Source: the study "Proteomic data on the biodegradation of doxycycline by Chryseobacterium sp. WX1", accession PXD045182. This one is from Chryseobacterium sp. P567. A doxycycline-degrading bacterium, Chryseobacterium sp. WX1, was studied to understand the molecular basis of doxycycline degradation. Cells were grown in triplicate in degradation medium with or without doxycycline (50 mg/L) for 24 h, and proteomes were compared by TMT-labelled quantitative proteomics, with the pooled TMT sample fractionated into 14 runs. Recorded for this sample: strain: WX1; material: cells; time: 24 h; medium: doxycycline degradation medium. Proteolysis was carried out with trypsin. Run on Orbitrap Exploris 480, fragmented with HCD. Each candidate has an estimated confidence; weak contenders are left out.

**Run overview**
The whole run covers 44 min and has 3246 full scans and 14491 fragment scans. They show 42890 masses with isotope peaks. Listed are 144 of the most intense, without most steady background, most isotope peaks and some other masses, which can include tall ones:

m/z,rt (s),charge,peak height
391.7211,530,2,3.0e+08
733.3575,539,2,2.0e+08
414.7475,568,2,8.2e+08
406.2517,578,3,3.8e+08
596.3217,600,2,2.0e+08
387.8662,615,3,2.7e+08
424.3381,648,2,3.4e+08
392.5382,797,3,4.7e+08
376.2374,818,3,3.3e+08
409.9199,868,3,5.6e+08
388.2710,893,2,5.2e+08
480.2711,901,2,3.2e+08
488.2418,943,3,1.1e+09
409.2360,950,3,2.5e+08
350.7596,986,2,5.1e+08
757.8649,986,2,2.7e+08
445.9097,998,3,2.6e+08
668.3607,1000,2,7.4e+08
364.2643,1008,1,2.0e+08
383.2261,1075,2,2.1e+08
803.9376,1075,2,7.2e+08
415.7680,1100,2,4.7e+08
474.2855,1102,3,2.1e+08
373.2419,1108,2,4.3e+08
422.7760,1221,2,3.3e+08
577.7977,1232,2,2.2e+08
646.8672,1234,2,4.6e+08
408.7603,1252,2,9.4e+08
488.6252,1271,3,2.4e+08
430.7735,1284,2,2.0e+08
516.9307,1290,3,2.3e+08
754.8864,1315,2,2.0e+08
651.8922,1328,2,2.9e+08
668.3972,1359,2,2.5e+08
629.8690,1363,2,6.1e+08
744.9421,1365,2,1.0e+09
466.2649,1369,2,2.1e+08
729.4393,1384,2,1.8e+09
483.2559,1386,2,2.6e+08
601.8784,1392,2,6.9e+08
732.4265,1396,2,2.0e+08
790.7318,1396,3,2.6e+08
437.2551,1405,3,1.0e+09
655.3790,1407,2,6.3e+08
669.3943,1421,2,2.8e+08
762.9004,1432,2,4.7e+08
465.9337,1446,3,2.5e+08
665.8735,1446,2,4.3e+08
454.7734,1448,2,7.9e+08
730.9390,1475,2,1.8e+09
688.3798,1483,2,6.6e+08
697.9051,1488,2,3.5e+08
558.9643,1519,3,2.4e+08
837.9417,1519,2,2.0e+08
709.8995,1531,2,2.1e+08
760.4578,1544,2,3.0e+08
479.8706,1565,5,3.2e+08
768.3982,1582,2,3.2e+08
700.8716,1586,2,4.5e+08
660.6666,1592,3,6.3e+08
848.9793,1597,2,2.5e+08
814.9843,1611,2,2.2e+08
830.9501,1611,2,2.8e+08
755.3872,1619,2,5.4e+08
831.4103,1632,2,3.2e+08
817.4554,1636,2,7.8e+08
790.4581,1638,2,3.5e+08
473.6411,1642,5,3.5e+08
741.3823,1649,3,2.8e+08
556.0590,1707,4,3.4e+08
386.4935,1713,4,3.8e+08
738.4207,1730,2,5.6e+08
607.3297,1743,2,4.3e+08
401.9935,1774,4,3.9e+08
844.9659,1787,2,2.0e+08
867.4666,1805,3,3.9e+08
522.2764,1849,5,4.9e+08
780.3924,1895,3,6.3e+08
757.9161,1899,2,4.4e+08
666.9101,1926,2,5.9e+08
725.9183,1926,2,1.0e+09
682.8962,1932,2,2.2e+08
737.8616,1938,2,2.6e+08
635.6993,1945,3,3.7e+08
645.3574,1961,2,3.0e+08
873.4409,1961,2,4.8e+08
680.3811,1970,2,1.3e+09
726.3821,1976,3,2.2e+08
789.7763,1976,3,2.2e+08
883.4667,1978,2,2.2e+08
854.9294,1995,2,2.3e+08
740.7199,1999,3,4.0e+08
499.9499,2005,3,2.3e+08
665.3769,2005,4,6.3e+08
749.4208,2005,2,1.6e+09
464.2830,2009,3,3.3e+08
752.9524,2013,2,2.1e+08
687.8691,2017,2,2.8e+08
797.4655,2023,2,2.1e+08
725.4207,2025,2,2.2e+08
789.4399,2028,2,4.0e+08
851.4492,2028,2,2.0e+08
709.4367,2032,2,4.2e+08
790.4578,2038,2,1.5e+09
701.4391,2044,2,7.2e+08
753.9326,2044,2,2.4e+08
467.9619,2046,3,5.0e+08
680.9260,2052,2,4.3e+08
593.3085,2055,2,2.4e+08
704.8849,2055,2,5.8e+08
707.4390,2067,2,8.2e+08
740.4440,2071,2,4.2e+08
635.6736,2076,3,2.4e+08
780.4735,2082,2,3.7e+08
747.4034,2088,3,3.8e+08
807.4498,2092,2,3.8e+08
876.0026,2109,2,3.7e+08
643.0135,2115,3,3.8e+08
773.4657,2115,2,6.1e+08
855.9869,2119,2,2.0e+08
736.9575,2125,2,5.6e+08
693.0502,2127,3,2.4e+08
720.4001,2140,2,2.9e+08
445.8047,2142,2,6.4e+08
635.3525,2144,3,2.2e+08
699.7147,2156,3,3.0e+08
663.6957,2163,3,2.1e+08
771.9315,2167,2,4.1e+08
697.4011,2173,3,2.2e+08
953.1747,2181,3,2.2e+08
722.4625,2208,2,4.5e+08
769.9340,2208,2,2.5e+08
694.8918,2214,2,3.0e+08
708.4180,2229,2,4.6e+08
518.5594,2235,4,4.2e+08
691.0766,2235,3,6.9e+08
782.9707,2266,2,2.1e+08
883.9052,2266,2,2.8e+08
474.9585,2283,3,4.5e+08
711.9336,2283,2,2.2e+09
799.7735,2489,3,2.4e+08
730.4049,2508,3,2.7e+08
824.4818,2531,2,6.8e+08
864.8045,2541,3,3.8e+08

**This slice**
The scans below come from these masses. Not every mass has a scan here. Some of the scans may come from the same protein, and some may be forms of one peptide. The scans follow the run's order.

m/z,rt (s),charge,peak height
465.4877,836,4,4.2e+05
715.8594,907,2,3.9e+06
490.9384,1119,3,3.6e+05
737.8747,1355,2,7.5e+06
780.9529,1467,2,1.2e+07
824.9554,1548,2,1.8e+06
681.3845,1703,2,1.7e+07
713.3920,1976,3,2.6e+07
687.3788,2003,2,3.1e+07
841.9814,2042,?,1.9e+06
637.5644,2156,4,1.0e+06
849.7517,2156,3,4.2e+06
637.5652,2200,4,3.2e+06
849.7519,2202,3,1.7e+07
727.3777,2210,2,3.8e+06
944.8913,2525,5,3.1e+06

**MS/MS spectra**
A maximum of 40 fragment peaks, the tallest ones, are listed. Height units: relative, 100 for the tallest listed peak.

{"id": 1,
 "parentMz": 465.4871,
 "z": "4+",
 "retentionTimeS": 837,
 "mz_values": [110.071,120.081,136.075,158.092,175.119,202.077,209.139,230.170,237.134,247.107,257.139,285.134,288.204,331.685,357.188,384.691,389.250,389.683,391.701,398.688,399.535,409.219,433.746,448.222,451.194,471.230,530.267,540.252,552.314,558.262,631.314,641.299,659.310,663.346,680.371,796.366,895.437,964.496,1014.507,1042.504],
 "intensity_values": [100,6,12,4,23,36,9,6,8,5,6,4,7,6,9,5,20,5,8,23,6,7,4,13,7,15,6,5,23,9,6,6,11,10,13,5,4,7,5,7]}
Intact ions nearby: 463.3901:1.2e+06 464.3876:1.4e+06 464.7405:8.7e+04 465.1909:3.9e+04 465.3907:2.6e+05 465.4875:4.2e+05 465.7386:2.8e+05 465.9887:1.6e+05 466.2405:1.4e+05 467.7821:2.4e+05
Matched peaks: 175.119: y1, 288.204: y2, 389.250: y3, 552.314: y4, 680.371: y5, 409.219: y6^2+, 964.496: y7, 357.188: b3, 471.230: b4, 558.262: b5, 659.310: b6, 796.366: b7, 398.688: b7^2+, 895.437: b8, 448.222: b8^2+, 1042.504: b9, 158.092: y1-NH3, 663.346: y5-NH3, 331.685: y5-H2O^2+, 540.252: b5-H2O, 641.299: b6-H2O, 389.683: b7-H2O^2+, 530.267: a5, 631.314: a6, 1014.507: a9, 209.139: int(HV-CO), 237.134: int(HV), 257.139: int(FH-CO), 285.134: int(FH), 110.071: imm. H, 120.081: imm. F, 136.075: imm. Y
Match: RAENSTHVFHQYTLR
Est. probability: 0.99
Source protein: DegT/DnrJ/EryC1/StrS family aminotransferase (EG352_00270, A0AAD0YS62, Chryseobacterium indologenes)

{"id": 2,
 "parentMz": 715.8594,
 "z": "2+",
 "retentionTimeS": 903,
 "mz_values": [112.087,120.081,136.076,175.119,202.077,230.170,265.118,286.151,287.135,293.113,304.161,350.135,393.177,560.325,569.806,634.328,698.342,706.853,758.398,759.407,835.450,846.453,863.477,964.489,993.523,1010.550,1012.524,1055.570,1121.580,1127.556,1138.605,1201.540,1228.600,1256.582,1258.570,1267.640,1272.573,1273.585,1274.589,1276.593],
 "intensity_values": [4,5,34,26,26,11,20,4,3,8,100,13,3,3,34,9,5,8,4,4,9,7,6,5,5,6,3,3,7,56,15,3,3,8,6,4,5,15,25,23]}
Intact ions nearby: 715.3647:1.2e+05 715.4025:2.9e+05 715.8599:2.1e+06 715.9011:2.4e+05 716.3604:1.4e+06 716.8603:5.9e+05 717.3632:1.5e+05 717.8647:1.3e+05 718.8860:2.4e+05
Matched peaks: 175.119: y1, 304.161: y2, 863.477: y5, 1010.550: y6, 1138.605: y8, 569.806: y8^2+, 1267.640: y9, 634.328: y9^2+, 293.113: b2, 350.135: b3, 1012.524: b7, 1127.556: b8, 286.151: y2-H2O, 287.135: y2-NH3, 846.453: y5-NH3, 993.523: y6-NH3, 1121.580: y8-NH3, 265.118: a2, 706.853: precursor-H2O^2+, 560.325: int(SK(+229.16)D), 112.087: imm. R-NH3, 120.081: imm. F, 136.076: imm. Y, 230.170: whole tag
Match: YEGAFSK(+229.16)DER
Est. probability: 0.99
Source protein: Outer membrane protein beta-barrel domain-containing protein (EU348_13410, A0A411DP24, Chryseobacterium indologenes)

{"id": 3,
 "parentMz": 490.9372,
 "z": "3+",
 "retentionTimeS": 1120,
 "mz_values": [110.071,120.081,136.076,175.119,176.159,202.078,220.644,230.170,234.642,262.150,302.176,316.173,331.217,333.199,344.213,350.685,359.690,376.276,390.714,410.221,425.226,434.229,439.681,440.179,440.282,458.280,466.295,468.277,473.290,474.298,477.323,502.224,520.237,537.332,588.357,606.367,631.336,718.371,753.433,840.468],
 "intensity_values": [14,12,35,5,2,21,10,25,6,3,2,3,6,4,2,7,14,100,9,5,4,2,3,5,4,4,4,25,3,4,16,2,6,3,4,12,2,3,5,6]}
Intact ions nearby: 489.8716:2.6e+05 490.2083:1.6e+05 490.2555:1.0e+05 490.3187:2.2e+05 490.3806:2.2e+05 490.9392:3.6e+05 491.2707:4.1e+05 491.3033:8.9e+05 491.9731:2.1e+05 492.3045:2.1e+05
Matched peaks: 376.276: y1, 477.323: y2, 606.367: y3, 753.433: y4, 840.468: y5, 331.217: b1, 468.277: b2, 234.642: b2^2+, 631.336: b3, 316.173: b3^2+, 718.371: b4, 359.690: b4^2+, 588.357: y3-H2O, 350.685: b4-H2O^2+, 440.282: a2, 110.071: imm. H, 120.081: imm. F, 136.076: imm. Y, 230.170: whole tag
Match: (+229.16)-THYSFETK(+229.16)
Est. probability: 0.99
Source protein: SusC/RagA family TonB-linked outer membrane protein (EU348_04210, A0A411DJ50, Chryseobacterium indologenes)

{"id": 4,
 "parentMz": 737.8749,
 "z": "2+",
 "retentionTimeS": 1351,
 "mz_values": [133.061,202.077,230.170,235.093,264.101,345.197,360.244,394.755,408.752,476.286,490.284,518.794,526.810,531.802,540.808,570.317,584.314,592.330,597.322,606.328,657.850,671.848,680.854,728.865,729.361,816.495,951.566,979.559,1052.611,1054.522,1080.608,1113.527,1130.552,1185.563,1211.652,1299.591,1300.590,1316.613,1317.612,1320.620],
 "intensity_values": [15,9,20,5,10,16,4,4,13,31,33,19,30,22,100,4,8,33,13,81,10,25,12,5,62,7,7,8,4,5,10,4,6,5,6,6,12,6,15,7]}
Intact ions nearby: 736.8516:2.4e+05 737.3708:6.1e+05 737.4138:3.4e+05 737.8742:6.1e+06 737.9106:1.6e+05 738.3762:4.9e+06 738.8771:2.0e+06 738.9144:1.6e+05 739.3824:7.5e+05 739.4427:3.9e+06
Matched peaks: 133.061: y1, 264.101: y2, 1130.552: y7, 345.197: b1, 816.495: b3, 979.559: b4, 490.284: b4^2+, 1080.608: b5, 540.808: b5^2+, 1211.652: b6, 606.328: b6^2+, 671.848: b7^2+, 1113.527: y7-NH3, 531.802: b5-H2O^2+, 597.322: b6-H2O^2+, 951.566: a4, 1052.611: a5, 728.865: precursor-H2O^2+, 729.361: precursor-NH3^2+, 230.170: whole tag
Match: (+229.16)-DK(+229.16)NYTMMN
Est. probability: 0.98
Source protein: SusC/RagA family TonB-linked outer membrane protein (EU348_04210, A0A411DJ50, Chryseobacterium indologenes)

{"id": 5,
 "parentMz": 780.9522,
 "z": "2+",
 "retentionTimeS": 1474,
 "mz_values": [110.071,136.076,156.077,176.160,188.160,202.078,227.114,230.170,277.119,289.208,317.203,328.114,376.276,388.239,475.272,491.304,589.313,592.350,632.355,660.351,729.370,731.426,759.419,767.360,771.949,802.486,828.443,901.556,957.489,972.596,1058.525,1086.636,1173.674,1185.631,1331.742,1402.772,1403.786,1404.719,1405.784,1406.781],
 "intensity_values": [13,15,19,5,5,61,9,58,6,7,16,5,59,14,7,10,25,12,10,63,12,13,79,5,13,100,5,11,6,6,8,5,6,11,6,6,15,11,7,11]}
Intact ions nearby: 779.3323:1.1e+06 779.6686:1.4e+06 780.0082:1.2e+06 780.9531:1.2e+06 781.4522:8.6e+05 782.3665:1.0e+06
Matched peaks: 376.276: y1, 491.304: y2, 592.350: y3, 802.486: y5, 901.556: y6, 972.596: y7, 1086.636: y8, 1173.674: y9, 317.203: b1, 388.239: b2, 475.272: b3, 589.313: b4, 660.351: b5, 759.419: b6, 1185.631: b10, 289.208: a1, 632.355: a5, 731.426: a6, 771.949: precursor-H2O^2+, 230.170: whole tag
Match: (+229.16)-SASNAVPLTDK(+229.16)
Est. probability: 0.50
Not ruled out: (+229.16)-SASNAVPITDK(+229.16) [0.50]
Leucine and isoleucine cannot be told apart here.
Source protein: SusC/RagA family TonB-linked outer membrane protein (EU348_04210, A0A411DJ50, Chryseobacterium indologenes)

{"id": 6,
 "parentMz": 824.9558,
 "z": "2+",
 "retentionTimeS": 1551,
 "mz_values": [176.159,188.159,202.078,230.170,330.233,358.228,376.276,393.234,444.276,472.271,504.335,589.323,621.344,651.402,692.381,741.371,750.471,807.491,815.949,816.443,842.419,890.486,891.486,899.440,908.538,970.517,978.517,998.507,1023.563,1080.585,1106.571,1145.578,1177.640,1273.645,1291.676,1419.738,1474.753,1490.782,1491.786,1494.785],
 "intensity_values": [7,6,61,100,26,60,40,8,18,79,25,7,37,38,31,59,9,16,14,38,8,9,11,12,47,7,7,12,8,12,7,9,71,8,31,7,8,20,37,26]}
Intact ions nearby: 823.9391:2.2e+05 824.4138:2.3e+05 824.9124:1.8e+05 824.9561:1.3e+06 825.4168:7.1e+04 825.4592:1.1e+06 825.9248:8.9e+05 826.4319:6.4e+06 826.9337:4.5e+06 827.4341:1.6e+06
Matched peaks: 376.276: y1, 504.335: y2, 651.402: y3, 750.471: y4, 807.491: y5, 908.538: y6, 1023.563: y7, 1080.585: y8, 1177.640: y9, 589.323: y9^2+, 1291.676: y10, 358.228: b1, 472.271: b2, 741.371: b5, 842.419: b6, 899.440: b7, 998.507: b8, 1145.578: b9, 1273.645: b10, 330.233: a1, 444.276: a2, 970.517: a8, 815.949: precursor-H2O^2+, 816.443: precursor-NH3^2+, 230.170: whole tag
Match: (+229.16)-QNPGDTGVFQK(+229.16)
Est. probability: 0.99
Source protein: SusC/RagA family TonB-linked outer membrane protein (EU348_04210, A0A411DJ50, Chryseobacterium indologenes)

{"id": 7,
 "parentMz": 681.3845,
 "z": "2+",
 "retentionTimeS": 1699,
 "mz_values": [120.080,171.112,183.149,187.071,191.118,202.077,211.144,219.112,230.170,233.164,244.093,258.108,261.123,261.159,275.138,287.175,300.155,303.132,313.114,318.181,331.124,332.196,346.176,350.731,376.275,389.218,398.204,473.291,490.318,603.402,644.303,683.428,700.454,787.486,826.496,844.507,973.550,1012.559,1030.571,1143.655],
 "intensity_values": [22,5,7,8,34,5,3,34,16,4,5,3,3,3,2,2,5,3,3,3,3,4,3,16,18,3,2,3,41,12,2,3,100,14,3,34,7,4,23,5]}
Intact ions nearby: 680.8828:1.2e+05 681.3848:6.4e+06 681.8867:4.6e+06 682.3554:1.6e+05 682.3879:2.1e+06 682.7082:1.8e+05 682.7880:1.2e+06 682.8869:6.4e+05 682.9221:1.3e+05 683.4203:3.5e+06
Matched peaks: 376.275: y1, 490.318: y2, 603.402: y3, 700.454: y4, 787.486: y5, 844.507: y6, 973.550: y7, 1030.571: y8, 1143.655: y9, 219.112: b2, 332.196: b3, 389.218: b4, 473.291: y2-NH3, 683.428: y4-NH3, 826.496: y6-H2O, 1012.559: y8-H2O, 644.303: b7-H2O, 191.118: a2, 171.112: int(LG), 183.149: int(PI-CO), 187.071: int(GE), 211.144: int(PI), 233.164: int(FL-CO), 244.093: int(GEG), 261.159: int(FL), 300.155: int(LGE), 318.181: int(FLG), 331.124: int(GEGS), 120.080: imm. F, 230.170: whole tag
Match: AFLGEGSPINK(+229.16)
Est. probability: 0.99
Source protein: SusC/RagA family TonB-linked outer membrane protein (EU348_04210, A0A411DJ50, Chryseobacterium indologenes)

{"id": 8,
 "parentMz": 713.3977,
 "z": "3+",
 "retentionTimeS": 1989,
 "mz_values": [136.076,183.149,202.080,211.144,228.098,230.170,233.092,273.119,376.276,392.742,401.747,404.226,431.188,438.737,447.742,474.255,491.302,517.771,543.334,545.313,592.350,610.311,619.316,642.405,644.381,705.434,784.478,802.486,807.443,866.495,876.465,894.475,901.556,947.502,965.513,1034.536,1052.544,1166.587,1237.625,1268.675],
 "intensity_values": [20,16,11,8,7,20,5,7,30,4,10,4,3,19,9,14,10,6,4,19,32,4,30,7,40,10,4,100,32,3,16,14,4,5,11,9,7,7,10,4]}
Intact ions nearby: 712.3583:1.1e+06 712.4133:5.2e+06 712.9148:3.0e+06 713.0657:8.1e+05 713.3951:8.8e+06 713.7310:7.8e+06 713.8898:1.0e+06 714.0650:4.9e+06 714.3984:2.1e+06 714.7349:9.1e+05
Matched peaks: 376.276: y1, 491.302: y2, 592.350: y3, 705.434: y4, 802.486: y5, 401.747: y5^2+, 901.556: y6, 545.313: b3, 644.381: b4, 807.443: b5, 894.475: b6, 965.513: b7, 1052.544: b8, 1166.587: b9, 1237.625: b10, 784.478: y5-H2O, 392.742: y5-H2O^2+, 876.465: b6-H2O, 947.502: b7-H2O, 1034.536: b8-H2O, 183.149: int(PI-CO), 211.144: int(PI), 273.119: int(ASN), 136.076: imm. Y, 230.170: whole tag
Match: (+229.16)-VTDVYSASNAVPITDK(+229.16)
Est. probability: 0.99
Source protein: SusC/RagA family TonB-linked outer membrane protein (EU348_04210, A0A411DJ50, Chryseobacterium indologenes)

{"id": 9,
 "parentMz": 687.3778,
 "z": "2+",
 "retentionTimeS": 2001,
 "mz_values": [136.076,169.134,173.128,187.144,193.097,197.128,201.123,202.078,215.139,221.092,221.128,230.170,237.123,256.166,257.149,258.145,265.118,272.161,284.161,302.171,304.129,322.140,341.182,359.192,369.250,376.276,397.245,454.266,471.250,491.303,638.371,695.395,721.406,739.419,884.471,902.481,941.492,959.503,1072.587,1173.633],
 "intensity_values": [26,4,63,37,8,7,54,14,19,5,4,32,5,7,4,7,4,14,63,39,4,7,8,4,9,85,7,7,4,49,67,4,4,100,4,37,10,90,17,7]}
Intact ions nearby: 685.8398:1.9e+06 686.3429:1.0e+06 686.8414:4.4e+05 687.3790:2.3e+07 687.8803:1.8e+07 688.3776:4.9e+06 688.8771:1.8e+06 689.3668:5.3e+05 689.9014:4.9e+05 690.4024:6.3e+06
Matched peaks: 376.276: y1, 491.303: y2, 638.371: y3, 739.419: y4, 902.481: y5, 959.503: y6, 1072.587: y7, 1173.633: y8, 201.123: b2, 302.171: b3, 721.406: y4-H2O, 884.471: y5-H2O, 941.492: y6-H2O, 471.250: y6-H2O^2+, 284.161: b3-H2O, 397.245: b4-H2O, 454.266: b5-H2O, 173.128: a2, 187.144: int(LT-CO), 193.097: int(GY-CO), 197.128: int(LT-H2O), 215.139: int(LT), 221.092: int(GY), 237.123: int(YT-CO), 265.118: int(YT), 272.161: int(TLG), 304.129: int(GYT-H2O), 322.140: int(GYT), 136.076: imm. Y, 230.170: whole tag
Match: SLTLGYTFDK(+229.16)
Est. probability: 0.99
Source protein: SusC/RagA family TonB-linked outer membrane protein (EU348_04210, A0A411DJ50, Chryseobacterium indologenes)

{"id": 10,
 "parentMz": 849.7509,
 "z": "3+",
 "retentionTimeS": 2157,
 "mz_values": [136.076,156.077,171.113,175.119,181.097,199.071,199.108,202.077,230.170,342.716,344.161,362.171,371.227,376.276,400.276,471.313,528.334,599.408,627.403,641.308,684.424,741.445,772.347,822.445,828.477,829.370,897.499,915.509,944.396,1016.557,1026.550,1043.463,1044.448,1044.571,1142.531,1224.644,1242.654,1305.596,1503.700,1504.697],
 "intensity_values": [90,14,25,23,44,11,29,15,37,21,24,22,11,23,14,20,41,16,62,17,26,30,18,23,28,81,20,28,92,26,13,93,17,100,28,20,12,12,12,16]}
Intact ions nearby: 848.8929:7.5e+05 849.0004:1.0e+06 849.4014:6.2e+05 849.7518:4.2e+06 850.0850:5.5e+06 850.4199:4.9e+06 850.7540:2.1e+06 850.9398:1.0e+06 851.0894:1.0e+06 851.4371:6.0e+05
Matched peaks: 175.119: y1, 641.308: y5, 772.347: y6, 829.370: y7, 944.396: y8, 1043.463: y9, 1142.531: y10, 1305.596: y11, 1503.700: y13, 400.276: b2, 471.313: b3, 528.334: b4, 627.403: b5, 684.424: b6, 741.445: b7, 828.477: b8, 915.509: b9, 1242.654: b12, 897.499: b9-H2O, 1026.550: b10-H2O, 1224.644: b12-H2O, 599.408: a5, 171.113: int(PT-CO), 181.097: int(PT-H2O), 199.108: int(PT), 344.161: int(PTY-H2O), 362.171: int(PTY), 136.076: imm. Y, 230.170: whole tag, 1504.697: y13 iso1
Match: (+229.16)-GIAGVGGSSEPTYVVN(+0.98)GMYMTAR
Est. probability: 0.99
Source protein: SusC/RagA family TonB-linked outer membrane protein (EU348_04210, A0A411DJ50, Chryseobacterium indologenes)

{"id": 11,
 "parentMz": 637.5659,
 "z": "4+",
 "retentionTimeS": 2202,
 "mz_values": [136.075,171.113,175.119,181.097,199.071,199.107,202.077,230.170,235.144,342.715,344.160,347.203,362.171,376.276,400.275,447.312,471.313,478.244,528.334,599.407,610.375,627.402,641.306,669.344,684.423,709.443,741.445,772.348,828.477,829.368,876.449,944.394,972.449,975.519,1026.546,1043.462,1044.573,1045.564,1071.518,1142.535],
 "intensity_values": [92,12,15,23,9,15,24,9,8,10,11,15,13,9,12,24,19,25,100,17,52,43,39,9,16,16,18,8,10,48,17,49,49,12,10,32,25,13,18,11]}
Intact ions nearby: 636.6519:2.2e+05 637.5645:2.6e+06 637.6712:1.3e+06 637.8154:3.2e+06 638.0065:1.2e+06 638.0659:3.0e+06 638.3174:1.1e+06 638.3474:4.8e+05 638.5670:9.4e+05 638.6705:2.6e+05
Same neutral mass as scan 10, in a different charge state. Shared peaks include that scan's b8, y1, y5, y6, y7, y8, y9 and y10.
Matched peaks: 175.119: y1, 347.203: y3, 478.244: y4, 641.306: y5, 772.348: y6, 829.368: y7, 944.394: y8, 1043.462: y9, 1142.535: y10, 400.275: b2, 471.313: b3, 528.334: b4, 627.402: b5, 684.423: b6, 741.445: b7, 828.477: b8, 1026.546: b10-H2O, 599.407: a5, 171.113: int(PT-CO), 181.097: int(PT-H2O), 199.107: int(PT), 344.160: int(PTY-H2O), 362.171: int(PTY), 136.075: imm. Y, 230.170: whole tag
Match: (+229.16)-GIAGVGGSSEPTYVVN(+0.98)GMYMTAR
Est. probability: 0.99
Source protein: SusC/RagA family TonB-linked outer membrane protein (EU348_04210, A0A411DJ50, Chryseobacterium indologenes)

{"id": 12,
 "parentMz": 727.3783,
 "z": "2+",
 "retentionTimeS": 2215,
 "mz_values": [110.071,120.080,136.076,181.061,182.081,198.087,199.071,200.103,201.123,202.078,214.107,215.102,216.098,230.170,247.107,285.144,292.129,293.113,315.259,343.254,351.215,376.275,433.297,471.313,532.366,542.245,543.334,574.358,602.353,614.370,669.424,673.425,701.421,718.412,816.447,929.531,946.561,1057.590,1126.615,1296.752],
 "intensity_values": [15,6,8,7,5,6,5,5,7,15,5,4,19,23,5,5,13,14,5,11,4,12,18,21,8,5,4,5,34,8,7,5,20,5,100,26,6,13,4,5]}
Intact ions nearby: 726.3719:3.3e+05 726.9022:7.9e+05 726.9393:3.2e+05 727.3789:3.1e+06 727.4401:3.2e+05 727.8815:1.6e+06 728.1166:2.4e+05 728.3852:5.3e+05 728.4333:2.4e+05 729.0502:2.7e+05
Matched peaks: 182.081: y1, 343.254: b1, 471.313: b2, 602.353: b3, 701.421: b4, 816.447: b5, 929.531: b6, 1057.590: b7, 292.129: y2-H2O, 293.113: y2-NH3, 1126.615: b8-H2O, 315.259: a1, 574.358: a3, 673.425: a4, 198.087: int(QS-H2O), 215.102: int(VD), 216.098: int(QS), 136.076: imm. Y, 230.170: whole tag
Match: (+229.16)-IQMVDLQSQY
Est. probability: 0.99
Source protein: DegT/DnrJ/EryC1/StrS family aminotransferase (EG352_00270, A0AAD0YS62, Chryseobacterium indologenes)

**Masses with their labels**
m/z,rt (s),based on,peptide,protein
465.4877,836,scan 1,RAENSTHVFHQYTLR,DegT/DnrJ/EryC1/StrS family aminotransferase (A0AAD0YS62)
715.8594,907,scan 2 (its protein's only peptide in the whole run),YEGAFSK(+229.16)DER,Outer membrane protein beta-barrel domain-containing protein (A0A411DP24) (rests on one peptide)
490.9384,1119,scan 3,(+229.16)-THYSFETK(+229.16),SusC/RagA family TonB-linked outer membrane protein (A0A411DJ50)
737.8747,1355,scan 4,(+229.16)-DK(+229.16)NYTMMN,SusC/RagA family TonB-linked outer membrane protein (A0A411DJ50)
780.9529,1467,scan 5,(+229.16)-SASNAVPLTDK(+229.16) (I or L uncertain),SusC/RagA family TonB-linked outer membrane protein (A0A411DJ50)
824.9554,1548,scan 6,(+229.16)-QNPGDTGVFQK(+229.16),SusC/RagA family TonB-linked outer membrane protein (A0A411DJ50)
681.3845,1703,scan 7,AFLGEGSPINK(+229.16),SusC/RagA family TonB-linked outer membrane protein (A0A411DJ50)
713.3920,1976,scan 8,(+229.16)-VTDVYSASNAVPITDK(+229.16),SusC/RagA family TonB-linked outer membrane protein (A0A411DJ50)
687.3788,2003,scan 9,SLTLGYTFDK(+229.16),SusC/RagA family TonB-linked outer membrane protein (A0A411DJ50)
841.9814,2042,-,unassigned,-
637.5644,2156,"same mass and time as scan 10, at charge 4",(+229.16)-GIAGVGGSSEPTYVVN(+0.98)GMYMTAR,SusC/RagA family TonB-linked outer membrane protein (A0A411DJ50)
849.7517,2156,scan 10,(+229.16)-GIAGVGGSSEPTYVVN(+0.98)GMYMTAR,SusC/RagA family TonB-linked outer membrane protein (A0A411DJ50)
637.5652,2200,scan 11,(+229.16)-GIAGVGGSSEPTYVVN(+0.98)GMYMTAR,SusC/RagA family TonB-linked outer membrane protein (A0A411DJ50)
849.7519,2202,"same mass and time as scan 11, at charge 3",(+229.16)-GIAGVGGSSEPTYVVN(+0.98)GMYMTAR,SusC/RagA family TonB-linked outer membrane protein (A0A411DJ50)
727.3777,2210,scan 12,(+229.16)-IQMVDLQSQY,DegT/DnrJ/EryC1/StrS family aminotransferase (A0AAD0YS62)
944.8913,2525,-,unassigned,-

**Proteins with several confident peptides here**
- Scans 1 and 12: 2 peptides of DegT/DnrJ/EryC1/StrS family aminotransferase (EG352_00270, A0AAD0YS62, Chryseobacterium indologenes). These scans cover residues 4-13 and 281-295 of its 374 residues.
- Scans 3, 4, 5, 6, 7, 8, 9, 10 and 11: 8 peptides of SusC/RagA family TonB-linked outer membrane protein (EU348_04210, A0A411DJ50, Chryseobacterium indologenes). These scans cover residues 103-125, 171-178, 187-194, 744-759, 821-831 and 854-874 of its 931 residues.